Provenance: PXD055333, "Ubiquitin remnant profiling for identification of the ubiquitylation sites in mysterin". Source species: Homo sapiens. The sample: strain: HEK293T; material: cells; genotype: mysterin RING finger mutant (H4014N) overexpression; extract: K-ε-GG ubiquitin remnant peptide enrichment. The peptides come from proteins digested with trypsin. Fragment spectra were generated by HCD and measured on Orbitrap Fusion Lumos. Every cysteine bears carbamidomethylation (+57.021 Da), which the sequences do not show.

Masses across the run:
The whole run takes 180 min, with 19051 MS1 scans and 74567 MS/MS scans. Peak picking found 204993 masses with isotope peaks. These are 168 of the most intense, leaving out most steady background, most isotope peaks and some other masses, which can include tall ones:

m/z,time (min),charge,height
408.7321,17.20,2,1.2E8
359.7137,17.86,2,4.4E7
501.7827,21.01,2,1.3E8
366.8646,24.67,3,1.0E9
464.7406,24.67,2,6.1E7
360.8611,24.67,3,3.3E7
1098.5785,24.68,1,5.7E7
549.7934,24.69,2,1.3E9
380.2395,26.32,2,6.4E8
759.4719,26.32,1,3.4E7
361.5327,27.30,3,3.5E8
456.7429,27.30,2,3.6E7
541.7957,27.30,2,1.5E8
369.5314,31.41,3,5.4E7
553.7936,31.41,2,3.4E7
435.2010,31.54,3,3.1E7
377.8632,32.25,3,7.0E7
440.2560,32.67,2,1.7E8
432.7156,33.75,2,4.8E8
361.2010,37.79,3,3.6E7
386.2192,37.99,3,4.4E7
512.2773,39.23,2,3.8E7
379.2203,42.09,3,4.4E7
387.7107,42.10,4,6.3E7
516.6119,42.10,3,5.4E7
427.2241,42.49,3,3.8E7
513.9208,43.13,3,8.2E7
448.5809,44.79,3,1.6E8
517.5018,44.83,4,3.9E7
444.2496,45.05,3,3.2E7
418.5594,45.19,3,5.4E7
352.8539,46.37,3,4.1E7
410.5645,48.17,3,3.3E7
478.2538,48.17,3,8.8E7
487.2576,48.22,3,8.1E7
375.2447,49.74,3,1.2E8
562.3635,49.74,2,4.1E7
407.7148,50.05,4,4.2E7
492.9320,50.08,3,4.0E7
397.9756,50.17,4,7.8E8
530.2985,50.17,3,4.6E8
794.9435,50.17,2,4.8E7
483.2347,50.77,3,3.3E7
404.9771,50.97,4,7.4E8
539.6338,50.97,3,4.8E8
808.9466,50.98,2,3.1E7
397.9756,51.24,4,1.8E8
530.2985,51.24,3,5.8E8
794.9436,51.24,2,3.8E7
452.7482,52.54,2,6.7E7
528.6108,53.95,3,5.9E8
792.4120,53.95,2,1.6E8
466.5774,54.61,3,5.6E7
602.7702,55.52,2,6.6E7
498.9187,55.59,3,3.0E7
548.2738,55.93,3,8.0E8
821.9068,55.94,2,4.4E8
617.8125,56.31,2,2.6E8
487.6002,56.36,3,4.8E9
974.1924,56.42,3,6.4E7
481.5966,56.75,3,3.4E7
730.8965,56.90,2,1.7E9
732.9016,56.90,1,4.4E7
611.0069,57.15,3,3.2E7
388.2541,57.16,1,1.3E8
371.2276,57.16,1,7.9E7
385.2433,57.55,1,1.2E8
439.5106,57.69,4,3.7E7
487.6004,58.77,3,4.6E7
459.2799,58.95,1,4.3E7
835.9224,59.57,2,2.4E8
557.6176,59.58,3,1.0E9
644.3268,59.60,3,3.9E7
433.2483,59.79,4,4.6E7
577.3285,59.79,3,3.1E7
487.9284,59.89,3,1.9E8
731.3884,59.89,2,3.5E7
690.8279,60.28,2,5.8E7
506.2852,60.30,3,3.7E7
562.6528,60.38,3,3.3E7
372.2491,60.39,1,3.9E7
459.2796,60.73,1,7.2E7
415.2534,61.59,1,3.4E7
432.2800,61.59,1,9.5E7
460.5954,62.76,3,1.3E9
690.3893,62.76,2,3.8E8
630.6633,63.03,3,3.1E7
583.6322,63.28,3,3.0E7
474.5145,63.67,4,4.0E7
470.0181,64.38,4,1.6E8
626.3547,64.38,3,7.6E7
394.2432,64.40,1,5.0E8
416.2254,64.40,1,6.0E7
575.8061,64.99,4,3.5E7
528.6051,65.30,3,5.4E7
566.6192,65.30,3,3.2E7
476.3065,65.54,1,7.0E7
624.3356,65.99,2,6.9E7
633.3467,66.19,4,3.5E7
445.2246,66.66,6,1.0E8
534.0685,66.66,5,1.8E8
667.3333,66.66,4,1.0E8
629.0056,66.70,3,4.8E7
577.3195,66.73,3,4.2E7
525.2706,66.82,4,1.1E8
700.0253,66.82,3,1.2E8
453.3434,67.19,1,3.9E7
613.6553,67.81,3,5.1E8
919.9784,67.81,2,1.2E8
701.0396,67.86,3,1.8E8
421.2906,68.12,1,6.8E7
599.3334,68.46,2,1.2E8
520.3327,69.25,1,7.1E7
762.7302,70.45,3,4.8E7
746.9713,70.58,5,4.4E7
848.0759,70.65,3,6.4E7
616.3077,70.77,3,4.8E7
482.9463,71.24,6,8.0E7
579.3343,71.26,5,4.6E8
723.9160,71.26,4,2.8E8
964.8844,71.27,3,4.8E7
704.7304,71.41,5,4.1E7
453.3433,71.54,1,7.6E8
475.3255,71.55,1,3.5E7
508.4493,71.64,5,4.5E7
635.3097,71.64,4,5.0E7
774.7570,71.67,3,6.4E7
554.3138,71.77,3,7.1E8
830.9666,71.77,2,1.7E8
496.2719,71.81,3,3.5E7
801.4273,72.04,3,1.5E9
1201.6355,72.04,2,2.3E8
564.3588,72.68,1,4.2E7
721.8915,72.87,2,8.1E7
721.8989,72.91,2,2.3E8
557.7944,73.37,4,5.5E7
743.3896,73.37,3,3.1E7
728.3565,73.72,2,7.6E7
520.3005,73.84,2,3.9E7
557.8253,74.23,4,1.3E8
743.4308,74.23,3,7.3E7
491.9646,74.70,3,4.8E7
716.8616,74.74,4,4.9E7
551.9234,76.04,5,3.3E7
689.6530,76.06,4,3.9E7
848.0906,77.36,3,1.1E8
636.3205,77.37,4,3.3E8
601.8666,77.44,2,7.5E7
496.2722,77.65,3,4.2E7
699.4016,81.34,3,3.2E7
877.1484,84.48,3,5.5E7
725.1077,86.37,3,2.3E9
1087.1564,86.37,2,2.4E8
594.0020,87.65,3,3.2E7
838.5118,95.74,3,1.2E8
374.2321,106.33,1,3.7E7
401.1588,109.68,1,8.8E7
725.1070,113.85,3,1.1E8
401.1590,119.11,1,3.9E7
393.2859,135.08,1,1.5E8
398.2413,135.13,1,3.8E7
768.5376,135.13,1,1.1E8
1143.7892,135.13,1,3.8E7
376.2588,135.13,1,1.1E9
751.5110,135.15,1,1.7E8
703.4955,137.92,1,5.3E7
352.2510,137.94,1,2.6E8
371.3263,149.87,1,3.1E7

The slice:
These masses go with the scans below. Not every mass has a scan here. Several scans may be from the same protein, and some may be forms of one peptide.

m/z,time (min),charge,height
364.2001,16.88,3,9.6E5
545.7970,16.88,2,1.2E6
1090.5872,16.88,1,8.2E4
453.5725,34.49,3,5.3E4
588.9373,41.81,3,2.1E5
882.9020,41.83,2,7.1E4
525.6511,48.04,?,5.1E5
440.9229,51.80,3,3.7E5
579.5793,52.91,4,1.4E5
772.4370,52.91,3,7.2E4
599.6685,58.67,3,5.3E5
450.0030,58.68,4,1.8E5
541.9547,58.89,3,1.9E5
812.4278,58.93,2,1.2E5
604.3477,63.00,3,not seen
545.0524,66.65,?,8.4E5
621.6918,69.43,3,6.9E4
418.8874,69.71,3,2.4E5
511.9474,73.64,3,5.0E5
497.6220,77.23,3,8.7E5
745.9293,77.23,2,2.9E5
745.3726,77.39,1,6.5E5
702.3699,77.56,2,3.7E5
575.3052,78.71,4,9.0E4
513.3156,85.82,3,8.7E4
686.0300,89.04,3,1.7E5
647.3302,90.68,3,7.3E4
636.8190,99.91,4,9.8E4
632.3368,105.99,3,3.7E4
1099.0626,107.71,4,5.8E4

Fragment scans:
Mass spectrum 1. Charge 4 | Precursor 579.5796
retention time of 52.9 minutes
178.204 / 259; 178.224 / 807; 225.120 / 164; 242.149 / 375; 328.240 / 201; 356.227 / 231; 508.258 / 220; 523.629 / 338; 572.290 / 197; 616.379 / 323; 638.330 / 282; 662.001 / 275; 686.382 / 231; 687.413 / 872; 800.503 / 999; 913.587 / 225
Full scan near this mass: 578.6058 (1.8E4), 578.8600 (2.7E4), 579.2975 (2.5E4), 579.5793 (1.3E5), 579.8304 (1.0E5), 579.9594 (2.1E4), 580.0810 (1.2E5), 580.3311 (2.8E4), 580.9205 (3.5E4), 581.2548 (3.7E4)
What each peak is:
800.503: y(6)+
687.413: y(5)+
242.149: b(2)+
616.379: y(4)+
356.227: y(3)-H2O+
913.587: y(7)+
225.120: b(2)-NH3+
Call: LQQAAQQHIQQQLLAK[+114.0429]QVK (highly likely, 90%)
Source protein: G patch domain-containing protein 8 (GPATCH8, Q9UKJ3)

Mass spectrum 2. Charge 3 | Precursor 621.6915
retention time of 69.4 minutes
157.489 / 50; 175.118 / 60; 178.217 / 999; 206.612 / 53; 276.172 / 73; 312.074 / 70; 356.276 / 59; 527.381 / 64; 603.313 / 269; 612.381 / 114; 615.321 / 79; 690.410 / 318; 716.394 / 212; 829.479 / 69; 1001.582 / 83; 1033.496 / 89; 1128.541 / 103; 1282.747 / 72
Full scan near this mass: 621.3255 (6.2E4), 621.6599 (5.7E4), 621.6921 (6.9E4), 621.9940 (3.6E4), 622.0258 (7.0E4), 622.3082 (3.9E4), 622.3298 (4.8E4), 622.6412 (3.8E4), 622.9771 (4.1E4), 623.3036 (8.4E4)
What each peak is:
690.410: y(11)++
612.381: y(5)+
1001.582: y(7)+
615.321: internal FK[+114.0429]PQ
175.118: y(1)+
Call: GLQGQPPALFK[+114.0429]PQLVR (highly likely, 90%)
Source protein: AP-5 complex subunit beta-1 (AP5B1, Q2VPB7)

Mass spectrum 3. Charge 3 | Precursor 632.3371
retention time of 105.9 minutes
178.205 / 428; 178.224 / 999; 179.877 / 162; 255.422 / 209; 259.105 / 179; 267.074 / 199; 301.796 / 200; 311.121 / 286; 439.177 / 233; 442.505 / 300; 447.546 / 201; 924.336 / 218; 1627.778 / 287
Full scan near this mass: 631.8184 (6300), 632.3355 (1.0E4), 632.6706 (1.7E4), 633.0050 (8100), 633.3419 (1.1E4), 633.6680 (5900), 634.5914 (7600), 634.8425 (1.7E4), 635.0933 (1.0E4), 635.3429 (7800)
What each peak is:
311.121: y(2)+
439.177: y(3)+
Call: EK[+114.0429]LAPVPFFSLLQYE (about even, 60%)
Source protein: Adenine phosphoribosyltransferase (APRT, P07741), if the peptide is right

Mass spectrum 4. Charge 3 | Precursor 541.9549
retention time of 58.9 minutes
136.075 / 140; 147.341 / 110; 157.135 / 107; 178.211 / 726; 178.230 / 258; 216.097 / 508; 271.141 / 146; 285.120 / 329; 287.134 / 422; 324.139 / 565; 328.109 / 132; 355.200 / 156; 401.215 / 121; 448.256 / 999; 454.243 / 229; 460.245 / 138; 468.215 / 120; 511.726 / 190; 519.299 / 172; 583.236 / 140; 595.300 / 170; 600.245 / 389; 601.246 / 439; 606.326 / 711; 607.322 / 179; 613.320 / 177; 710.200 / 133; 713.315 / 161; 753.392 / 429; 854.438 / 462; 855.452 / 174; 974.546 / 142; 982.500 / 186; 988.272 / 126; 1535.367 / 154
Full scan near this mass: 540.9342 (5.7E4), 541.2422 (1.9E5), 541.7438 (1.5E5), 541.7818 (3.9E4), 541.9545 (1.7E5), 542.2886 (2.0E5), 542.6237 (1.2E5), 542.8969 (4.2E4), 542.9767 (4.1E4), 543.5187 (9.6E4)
What each peak is:
448.256: y(4)+
606.326: y(6)+
216.097: b(2)+
854.438: y(8)+
753.392: y(7)+
287.134: b(3)+
982.500: y(9)+
519.299: y(5)+
Call: TNAIK[+114.0429]QTFSAPGFK (almost certain, 99%)
Source protein: Autophagy-related protein 16-1 (ATG16L1, Q676U5)

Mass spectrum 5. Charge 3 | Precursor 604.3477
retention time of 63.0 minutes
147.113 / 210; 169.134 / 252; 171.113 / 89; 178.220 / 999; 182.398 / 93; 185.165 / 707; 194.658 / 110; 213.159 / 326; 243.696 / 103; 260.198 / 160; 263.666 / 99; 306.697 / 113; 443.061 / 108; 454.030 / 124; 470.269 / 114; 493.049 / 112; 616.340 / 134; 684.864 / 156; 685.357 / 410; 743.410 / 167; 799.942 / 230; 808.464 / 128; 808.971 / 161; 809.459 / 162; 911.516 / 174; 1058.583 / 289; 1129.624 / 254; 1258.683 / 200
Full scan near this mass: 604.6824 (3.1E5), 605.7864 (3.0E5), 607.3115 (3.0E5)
What each peak is:
185.165: a(2)+
685.357: y(11)-NH3++
213.159: b(2)+
1058.583: y(8)+
1129.624: y(9)+
799.942: y(13)++
147.113: y(1)+
1258.683: y(10)+
743.410: y(12)++
260.198: y(2)+
684.864: y(11)-H2O++
Call: VILVQEAGK[+114.0429]QEELIK (almost certain, 99%)
Source protein: Protein ECT2 (ECT2, Q9H8V3)

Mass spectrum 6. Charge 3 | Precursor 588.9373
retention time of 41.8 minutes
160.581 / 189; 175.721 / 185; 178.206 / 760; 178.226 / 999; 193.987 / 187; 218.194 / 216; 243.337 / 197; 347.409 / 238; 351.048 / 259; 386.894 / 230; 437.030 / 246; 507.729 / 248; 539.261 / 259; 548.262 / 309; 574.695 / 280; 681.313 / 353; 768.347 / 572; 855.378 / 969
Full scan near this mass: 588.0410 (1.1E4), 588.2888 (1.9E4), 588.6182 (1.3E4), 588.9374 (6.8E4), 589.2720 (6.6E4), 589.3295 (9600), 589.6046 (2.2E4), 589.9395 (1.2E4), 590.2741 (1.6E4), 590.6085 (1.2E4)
What each peak is:
855.378: y(7)+
768.347: y(6)+
681.313: y(10)++
548.262: y(4)+
Call: GSTSAYTK[+114.0429]SGYCVNR (highly likely, 90%)
Source protein: Snurportin-1 (SNUPN, O95149)

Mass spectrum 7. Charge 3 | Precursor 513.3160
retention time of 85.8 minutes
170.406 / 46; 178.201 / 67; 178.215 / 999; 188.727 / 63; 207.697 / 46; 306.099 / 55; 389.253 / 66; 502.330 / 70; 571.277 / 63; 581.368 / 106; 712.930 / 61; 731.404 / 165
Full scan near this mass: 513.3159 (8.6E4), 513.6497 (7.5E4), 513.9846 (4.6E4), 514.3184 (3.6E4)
What each peak is:
731.404: y(5)+
581.368: b(6)+
502.330: y(3)+
389.253: y(2)+
712.930: y(12)++
Call: LPSVALLLNDLK[+114.0429]K (highly likely, 85%)
Source protein: Protein ECT2 (ECT2, Q9H8V3)

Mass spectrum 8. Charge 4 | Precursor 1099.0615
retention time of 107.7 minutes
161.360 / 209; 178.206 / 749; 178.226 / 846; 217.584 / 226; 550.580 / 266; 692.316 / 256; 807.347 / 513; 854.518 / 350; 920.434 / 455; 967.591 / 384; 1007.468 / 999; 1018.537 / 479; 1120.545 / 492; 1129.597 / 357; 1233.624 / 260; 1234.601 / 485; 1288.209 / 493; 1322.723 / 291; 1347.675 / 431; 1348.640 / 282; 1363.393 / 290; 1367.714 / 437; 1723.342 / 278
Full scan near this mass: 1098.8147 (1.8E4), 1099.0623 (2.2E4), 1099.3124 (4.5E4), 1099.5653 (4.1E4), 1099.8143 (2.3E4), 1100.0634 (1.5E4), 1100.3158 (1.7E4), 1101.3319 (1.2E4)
What each peak is:
1007.468: y(9)+
807.347: y(7)+
1288.209: b(23)++
1120.545: y(10)+
1234.601: y(11)+
920.434: y(8)+
1347.675: y(12)+
967.591: b(9)+
1129.597: b(30)+++
854.518: b(8)+
692.316: y(6)+
Call: K[+114.0429]LSLLGGALPM[+15.9949]FELVELQPSHLACPDVLNLSLDSSDVER (highly likely, 90%)
Source protein: Cysteine protease ATG4B (ATG4B, Q9Y4P1)

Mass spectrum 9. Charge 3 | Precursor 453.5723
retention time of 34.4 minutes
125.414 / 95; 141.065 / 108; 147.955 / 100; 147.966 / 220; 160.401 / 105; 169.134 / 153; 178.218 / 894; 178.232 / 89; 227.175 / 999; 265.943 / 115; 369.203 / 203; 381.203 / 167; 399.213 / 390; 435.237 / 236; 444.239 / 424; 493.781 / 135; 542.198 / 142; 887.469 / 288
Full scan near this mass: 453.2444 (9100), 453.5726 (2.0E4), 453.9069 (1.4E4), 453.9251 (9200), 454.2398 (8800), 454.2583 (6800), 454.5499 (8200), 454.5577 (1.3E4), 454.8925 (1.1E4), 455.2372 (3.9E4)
What each peak is:
444.239: y(7)++
887.469: y(7)+
435.237: y(7)-H2O++
493.781: y(8)++
Call: SSTPVPSK[+114.0429]QSAR (about even, 60%)
Source protein: Protein ECT2 (ECT2, Q9H8V3), if the peptide is right

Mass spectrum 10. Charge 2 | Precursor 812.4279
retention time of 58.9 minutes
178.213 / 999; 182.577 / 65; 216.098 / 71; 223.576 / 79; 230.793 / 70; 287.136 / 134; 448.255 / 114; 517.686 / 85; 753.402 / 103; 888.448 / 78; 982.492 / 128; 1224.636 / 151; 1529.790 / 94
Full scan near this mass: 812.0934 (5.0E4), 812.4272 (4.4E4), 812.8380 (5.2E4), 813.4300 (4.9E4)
The same neutral mass as scan 4, in a different charge state and at about the same time. Shared peaks include scan 4's b(2)+, b(3)+, y(4)+, y(7)+ and y(9)+.
What each peak is:
1224.636: y(10)+
287.136: b(3)+
982.492: y(9)+
448.255: y(4)+
753.402: y(7)+
216.098: b(2)+
Call: TNAIK[+114.0429]QTFSAPGFK (highly likely, 90%)
Source protein: Autophagy-related protein 16-1 (ATG16L1, Q676U5)

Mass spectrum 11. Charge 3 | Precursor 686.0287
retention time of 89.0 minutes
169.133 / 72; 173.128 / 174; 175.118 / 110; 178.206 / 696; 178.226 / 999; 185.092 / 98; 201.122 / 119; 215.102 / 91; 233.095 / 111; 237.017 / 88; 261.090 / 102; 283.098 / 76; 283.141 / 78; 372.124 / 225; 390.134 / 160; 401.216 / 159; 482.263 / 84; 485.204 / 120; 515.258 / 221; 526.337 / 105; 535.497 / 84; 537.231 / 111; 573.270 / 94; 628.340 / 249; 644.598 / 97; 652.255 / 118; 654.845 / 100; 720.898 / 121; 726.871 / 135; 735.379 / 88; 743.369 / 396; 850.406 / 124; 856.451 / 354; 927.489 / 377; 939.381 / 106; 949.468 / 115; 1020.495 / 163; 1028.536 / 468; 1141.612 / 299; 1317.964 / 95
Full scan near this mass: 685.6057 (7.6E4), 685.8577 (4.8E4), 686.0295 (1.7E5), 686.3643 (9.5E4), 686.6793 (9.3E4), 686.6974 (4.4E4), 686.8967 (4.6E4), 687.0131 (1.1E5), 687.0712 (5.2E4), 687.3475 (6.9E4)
What each peak is:
1028.536: b(8)+
743.369: y(6)+
927.489: y(8)+
856.451: y(7)+
1141.612: y(10)+
628.340: y(5)+
372.124: b(3)-H2O+
515.258: y(4)+
390.134: b(3)+
401.216: y(3)+
720.898: y(12)++
485.204: b(4)-H2O+
233.095: a(2)+
175.118: y(1)+
526.337: internal LLGK[+114.0429]
261.090: b(2)+
Call: EMELLGK[+114.0429]ITALDLNPER (almost certain, 99%)
Source protein: Autophagy-related protein 16-1 (ATG16L1, Q676U5)

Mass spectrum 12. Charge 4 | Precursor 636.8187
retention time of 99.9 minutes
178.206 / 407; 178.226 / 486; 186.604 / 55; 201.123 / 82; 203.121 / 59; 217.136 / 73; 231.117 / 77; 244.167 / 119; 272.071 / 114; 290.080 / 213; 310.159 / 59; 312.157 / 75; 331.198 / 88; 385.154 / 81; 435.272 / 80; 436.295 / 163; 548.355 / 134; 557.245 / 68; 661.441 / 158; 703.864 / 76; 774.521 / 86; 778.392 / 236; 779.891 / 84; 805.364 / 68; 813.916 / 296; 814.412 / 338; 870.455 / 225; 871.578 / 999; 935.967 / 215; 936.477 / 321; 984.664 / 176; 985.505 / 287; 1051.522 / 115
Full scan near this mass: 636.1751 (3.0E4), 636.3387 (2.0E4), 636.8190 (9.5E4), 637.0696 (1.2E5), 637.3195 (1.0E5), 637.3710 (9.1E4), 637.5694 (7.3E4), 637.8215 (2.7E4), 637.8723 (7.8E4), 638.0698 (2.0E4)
What each peak is:
814.412: y(12)++ isotope
936.477: y(14)++ isotope
813.916: y(12)++
985.505: y(15)++
778.392: y(11)++
870.455: y(13)++
935.967: y(14)++
244.167: y(2)+
331.198: y(3)+
703.864: y(10)-H2O++
805.364: b(8)+
557.245: b(6)-H2O+
Call: AGDSLMVMIAMK[+226.0776]MEHTIKSPK (less likely, 25%) / AGDSLMVMIAMKMEHTIK[+226.0776]SPK (less likely, 10%)
The doubt is over which residue is modified.
Source protein: Methylcrotonoyl-CoA carboxylase subunit alpha, mitochondrial (MCCC1, Q96RQ3), if the peptide is right

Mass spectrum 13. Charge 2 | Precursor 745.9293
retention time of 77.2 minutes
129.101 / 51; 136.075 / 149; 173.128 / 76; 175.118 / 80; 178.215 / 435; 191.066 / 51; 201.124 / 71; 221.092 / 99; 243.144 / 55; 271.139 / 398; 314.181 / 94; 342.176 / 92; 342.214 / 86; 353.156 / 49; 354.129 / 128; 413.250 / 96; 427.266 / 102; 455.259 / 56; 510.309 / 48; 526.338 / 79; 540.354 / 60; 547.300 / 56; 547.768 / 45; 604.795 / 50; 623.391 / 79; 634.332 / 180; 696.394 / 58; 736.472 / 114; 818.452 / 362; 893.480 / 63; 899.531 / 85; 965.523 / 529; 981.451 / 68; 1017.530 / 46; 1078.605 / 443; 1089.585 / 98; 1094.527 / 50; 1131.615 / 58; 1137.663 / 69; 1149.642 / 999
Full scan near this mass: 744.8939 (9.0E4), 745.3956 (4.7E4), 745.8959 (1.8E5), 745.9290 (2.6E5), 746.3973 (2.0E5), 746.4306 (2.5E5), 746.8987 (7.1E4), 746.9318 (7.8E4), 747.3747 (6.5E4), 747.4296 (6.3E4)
What each peak is:
1149.642: y(10)+
965.523: y(8)+
1078.605: y(9)+
818.452: y(7)+
634.332: y(5)+
427.266: internal K[+114.0429]AL
413.250: b(3)+
314.181: internal K[+114.0429]A
342.214: b(2)+
175.118: y(1)+
526.338: b(4)+
173.128: internal IS-CO
201.124: internal IS
696.394: y(11)++
547.300: y(4)+
Call: VK[+114.0429]ALFAISCLVR (almost certain, 99%)
Source protein: Hsp70-binding protein 1 (HSPBP1, Q9NZL4)

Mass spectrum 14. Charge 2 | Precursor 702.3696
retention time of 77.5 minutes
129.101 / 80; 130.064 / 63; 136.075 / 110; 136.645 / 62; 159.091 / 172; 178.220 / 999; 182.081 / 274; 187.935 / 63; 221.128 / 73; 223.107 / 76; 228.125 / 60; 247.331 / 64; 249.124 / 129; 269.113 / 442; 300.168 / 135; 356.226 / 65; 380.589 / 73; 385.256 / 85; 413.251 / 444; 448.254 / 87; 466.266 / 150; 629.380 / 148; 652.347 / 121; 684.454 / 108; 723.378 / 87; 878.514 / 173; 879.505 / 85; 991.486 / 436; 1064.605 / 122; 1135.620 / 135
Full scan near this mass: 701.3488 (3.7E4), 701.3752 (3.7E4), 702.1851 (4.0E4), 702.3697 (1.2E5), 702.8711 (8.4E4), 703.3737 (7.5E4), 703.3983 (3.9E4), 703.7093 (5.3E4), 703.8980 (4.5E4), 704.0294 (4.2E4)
What each peak is:
413.251: b(3)+
269.113: y(2)+
991.486: y(9)+
182.081: y(1)+
878.514: b(8)+
159.091: immonium W
466.266: internal PGPTL
300.168: b(2)+
1135.620: b(10)+
1064.605: b(9)+
652.347: internal PGPTLW
136.075: immonium Y
385.256: a(3)+
356.226: internal K[+114.0429]L
Call: GK[+114.0429]LPGPTLWASY (almost certain, 99%)
Source protein: Adenine phosphoribosyltransferase (APRT, P07741)

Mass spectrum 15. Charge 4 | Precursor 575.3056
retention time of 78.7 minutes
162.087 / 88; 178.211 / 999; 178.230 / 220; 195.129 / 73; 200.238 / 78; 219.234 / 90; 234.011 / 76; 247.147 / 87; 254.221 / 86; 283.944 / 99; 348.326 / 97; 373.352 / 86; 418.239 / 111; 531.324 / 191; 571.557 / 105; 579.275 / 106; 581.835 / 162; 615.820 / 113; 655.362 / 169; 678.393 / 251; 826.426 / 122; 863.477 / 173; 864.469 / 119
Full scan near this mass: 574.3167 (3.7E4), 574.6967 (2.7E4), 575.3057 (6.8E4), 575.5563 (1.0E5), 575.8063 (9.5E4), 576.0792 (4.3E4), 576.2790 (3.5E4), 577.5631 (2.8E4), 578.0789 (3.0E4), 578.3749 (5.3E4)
What each peak is:
678.393: y(5)+
531.324: y(4)+
863.477: y(7)+
655.362: y(11)++
581.835: y(10)++
826.426: b(6)+
418.239: y(3)+
Call: K[+114.0429]RQPDSYFSVLNAFIDRK (highly likely, 90%)
Source protein: Cysteine protease ATG4B (ATG4B, Q9Y4P1)

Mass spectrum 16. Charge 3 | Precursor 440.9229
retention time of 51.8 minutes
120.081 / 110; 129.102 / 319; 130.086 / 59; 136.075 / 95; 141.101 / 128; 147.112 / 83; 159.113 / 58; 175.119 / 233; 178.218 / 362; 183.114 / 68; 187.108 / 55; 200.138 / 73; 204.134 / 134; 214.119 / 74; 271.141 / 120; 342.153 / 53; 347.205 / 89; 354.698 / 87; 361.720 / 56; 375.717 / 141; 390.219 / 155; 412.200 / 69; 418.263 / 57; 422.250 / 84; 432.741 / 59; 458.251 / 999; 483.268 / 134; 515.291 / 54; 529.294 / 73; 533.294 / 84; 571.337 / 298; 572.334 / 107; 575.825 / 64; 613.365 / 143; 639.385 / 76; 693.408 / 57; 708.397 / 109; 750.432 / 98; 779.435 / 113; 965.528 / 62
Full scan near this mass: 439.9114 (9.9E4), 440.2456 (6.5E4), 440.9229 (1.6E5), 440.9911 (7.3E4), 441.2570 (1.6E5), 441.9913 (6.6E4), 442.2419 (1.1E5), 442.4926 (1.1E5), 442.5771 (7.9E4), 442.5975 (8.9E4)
What each peak is:
458.251: y(3)+
571.337: y(4)+
175.119: y(1)+
390.219: y(6)++
613.365: b(5)+
375.717: b(6)++
483.268: y(8)++
779.435: y(6)+
708.397: y(5)+
750.432: b(6)+
354.698: y(5)++
965.528: y(8)+
159.113: internal SV-CO
187.108: internal SV
Call: LK[+114.0429]SVAHLPWR (almost certain, 99%)
Source protein: Putative lipid scramblase CLPTM1 (CLPTM1, O96005)

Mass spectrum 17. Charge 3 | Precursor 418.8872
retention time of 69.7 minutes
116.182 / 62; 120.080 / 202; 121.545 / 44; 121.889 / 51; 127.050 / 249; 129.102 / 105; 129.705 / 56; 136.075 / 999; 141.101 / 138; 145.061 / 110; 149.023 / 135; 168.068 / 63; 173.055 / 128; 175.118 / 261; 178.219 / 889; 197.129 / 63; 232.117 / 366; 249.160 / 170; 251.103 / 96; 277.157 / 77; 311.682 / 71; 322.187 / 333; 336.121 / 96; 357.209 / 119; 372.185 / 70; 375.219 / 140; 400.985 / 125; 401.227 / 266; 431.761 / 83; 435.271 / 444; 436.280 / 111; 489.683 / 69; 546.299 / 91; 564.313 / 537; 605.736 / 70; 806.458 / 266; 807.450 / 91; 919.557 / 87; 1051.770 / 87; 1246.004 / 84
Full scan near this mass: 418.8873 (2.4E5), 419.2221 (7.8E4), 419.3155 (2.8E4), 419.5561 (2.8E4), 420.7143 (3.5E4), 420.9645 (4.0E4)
What each peak is:
136.075: immonium Y
564.313: y(4)+
435.271: y(3)+
322.187: y(2)+
806.458: y(5)+
175.118: y(1)+
120.080: immonium F
173.055: b(2)+
145.061: a(2)+
336.121: b(3)+
546.299: y(4)-H2O+
372.185: internal K[+114.0429]E
Call: GDYLK[+114.0429]ELFR (almost certain, 99%)
Source protein: mRNA-capping enzyme (RNGTT, O60942)

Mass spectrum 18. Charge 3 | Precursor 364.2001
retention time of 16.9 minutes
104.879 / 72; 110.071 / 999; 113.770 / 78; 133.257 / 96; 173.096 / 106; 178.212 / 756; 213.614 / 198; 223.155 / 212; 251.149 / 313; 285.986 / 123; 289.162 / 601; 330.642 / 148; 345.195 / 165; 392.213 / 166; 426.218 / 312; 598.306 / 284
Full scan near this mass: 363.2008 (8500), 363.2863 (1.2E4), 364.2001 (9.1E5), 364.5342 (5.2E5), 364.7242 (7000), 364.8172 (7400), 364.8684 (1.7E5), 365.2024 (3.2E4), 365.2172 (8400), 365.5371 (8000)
What each peak is:
110.071: immonium H
289.162: y(3)+
251.149: b(2)+
426.218: y(4)+
598.306: y(6)+
223.155: a(2)+
213.614: y(4)++
Call: HLK[+114.0429]ATHGGR (almost certain, 99%)
Source protein: Adenine phosphoribosyltransferase (APRT, P07741)

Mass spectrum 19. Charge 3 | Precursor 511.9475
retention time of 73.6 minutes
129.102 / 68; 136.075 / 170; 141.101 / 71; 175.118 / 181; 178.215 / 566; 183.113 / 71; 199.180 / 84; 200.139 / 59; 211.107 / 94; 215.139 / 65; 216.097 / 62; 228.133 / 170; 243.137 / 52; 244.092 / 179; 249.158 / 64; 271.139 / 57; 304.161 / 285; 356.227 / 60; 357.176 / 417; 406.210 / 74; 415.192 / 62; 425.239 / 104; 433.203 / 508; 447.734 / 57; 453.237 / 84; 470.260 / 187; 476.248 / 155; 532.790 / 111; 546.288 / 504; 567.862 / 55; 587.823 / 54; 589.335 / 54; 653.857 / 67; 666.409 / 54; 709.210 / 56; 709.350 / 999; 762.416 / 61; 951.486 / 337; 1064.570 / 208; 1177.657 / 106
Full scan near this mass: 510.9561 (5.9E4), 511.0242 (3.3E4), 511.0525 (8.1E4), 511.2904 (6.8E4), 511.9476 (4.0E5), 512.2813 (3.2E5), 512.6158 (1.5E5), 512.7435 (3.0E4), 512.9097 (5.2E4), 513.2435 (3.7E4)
What each peak is:
709.350: y(5)+
433.203: y(3)+
546.288: y(4)+
357.176: b(3)+
951.486: y(6)+
304.161: y(2)+
1064.570: y(7)+
470.260: b(4)+
175.118: y(1)+
244.092: internal NE
228.133: b(2)+
136.075: immonium Y
476.248: y(6)++
532.790: y(7)++
1177.657: y(8)+
211.107: b(2)-NH3+
453.237: b(4)-NH3+
406.210: internal K[+114.0429]Y
653.857: y(9)++
216.097: internal NE-CO
415.192: y(3)-H2O+
356.227: internal LK[+114.0429]
200.139: a(2)+
589.335: y(8)++
Call: INELLK[+114.0429]YIEER (almost certain, 99%)
Source protein: Structural maintenance of chromosomes protein 3 (SMC3, Q9UQE7)

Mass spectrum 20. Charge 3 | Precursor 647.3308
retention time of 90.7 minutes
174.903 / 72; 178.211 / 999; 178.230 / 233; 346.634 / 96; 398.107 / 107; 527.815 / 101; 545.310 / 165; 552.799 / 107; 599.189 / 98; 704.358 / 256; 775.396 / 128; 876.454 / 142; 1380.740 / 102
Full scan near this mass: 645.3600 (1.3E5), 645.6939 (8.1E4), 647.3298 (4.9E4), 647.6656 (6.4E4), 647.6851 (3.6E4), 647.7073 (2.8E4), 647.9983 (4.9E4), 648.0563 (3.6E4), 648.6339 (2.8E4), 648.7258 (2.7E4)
What each peak is: none
Call: no confident match

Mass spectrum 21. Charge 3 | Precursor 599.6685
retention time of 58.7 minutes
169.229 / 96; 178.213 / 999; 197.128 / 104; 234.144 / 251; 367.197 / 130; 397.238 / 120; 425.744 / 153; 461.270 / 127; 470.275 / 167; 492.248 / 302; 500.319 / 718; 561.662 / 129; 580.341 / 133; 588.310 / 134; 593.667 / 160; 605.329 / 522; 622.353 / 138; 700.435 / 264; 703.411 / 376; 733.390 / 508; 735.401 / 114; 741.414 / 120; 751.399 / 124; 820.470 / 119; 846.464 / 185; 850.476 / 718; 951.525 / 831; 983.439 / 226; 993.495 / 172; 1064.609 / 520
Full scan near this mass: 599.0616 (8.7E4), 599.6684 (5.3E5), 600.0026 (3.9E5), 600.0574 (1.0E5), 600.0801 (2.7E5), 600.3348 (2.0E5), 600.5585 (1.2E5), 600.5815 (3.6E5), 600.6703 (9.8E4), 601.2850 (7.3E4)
What each peak is:
951.525: y(7)+
850.476: y(6)+
605.329: b(5)+
1064.609: y(8)+
733.390: b(6)+
703.411: y(5)+
492.248: b(4)+
234.144: y(2)+
846.464: b(7)+
470.275: internal K[+114.0429]QV
593.667: precursor-H2O+++
425.744: y(6)++
588.310: b(5)-NH3+
367.197: b(6)++
461.270: y(4)+
Call: KYEAIQLTFK[+114.0429]QVSK (almost certain, 99%)
Source protein: Structural maintenance of chromosomes protein 3 (SMC3, Q9UQE7)

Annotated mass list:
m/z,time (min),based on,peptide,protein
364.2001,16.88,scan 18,HLK[+114.0429]ATHGGR,APRT
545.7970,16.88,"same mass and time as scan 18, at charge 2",HLK[+114.0429]ATHGGR,APRT
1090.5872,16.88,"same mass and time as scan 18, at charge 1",HLK[+114.0429]ATHGGR,APRT
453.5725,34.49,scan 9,SSTPVPSK[+114.0429]QSAR (uncertain),"ECT2, if the peptide is right"
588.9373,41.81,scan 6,GSTSAYTK[+114.0429]SGYCVNR,SNUPN
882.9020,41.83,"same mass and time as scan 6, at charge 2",GSTSAYTK[+114.0429]SGYCVNR,SNUPN
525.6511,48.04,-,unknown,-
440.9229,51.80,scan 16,LK[+114.0429]SVAHLPWR,CLPTM1
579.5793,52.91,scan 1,LQQAAQQHIQQQLLAK[+114.0429]QVK,GPATCH8
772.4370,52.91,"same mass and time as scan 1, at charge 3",LQQAAQQHIQQQLLAK[+114.0429]QVK,GPATCH8
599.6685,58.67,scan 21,KYEAIQLTFK[+114.0429]QVSK,SMC3
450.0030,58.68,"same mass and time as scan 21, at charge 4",KYEAIQLTFK[+114.0429]QVSK,SMC3
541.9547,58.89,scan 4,TNAIK[+114.0429]QTFSAPGFK,ATG16L1
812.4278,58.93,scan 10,TNAIK[+114.0429]QTFSAPGFK,ATG16L1
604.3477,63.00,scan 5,VILVQEAGK[+114.0429]QEELIK,ECT2
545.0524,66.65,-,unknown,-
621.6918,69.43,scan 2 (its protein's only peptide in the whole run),GLQGQPPALFK[+114.0429]PQLVR,AP5B1 (rests on one peptide)
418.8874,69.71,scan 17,GDYLK[+114.0429]ELFR,RNGTT
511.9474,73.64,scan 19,INELLK[+114.0429]YIEER,SMC3
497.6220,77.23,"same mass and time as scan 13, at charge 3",VK[+114.0429]ALFAISCLVR,HSPBP1
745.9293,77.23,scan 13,VK[+114.0429]ALFAISCLVR,HSPBP1
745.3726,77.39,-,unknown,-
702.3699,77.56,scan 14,GK[+114.0429]LPGPTLWASY,APRT
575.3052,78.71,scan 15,K[+114.0429]RQPDSYFSVLNAFIDRK,ATG4B
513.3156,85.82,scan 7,LPSVALLLNDLK[+114.0429]K,ECT2
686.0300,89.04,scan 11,EMELLGK[+114.0429]ITALDLNPER,ATG16L1
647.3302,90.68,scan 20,unknown,-
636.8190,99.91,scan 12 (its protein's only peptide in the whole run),AGDSLMVMIAMK[+226.0776]MEHTIKSPK (only a guess),"MCCC1, if the peptide is right (rests on one peptide)"
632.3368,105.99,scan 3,EK[+114.0429]LAPVPFFSLLQYE (uncertain),"APRT, if the peptide is right"
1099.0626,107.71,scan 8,K[+114.0429]LSLLGGALPM[+15.9949]FELVELQPSHLACPDVLNLSLDSSDVER,ATG4B

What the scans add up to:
- Scans 4, 10 and 11: 2 peptides of Autophagy-related protein 16-1 (ATG16L1, Q676U5). These scans cover residues 484-500 and 519-532 of its 607 residues.
- Scans 5 and 7: 2 peptides of Protein ECT2 (ECT2, Q9H8V3). These scans cover residues 53-67 and 600-612 of its 914 residues. Scan 9 may belong here too.
- Scans 8 and 15: 2 peptides of Cysteine protease ATG4B (ATG4B, Q9Y4P1). These scans cover residues 102-119 and 338-376 of its 393 residues.
- Scans 14 and 18: 2 peptides of Adenine phosphoribosyltransferase (APRT, P07741). These scans cover residues 49-57 and 90-101 of its 180 residues. Scan 3 may belong here too.
- Scans 19 and 21: 2 peptides of Structural maintenance of chromosomes protein 3 (SMC3, Q9UQE7). These scans cover residues 189-199 and 1025-1038 of its 1217 residues.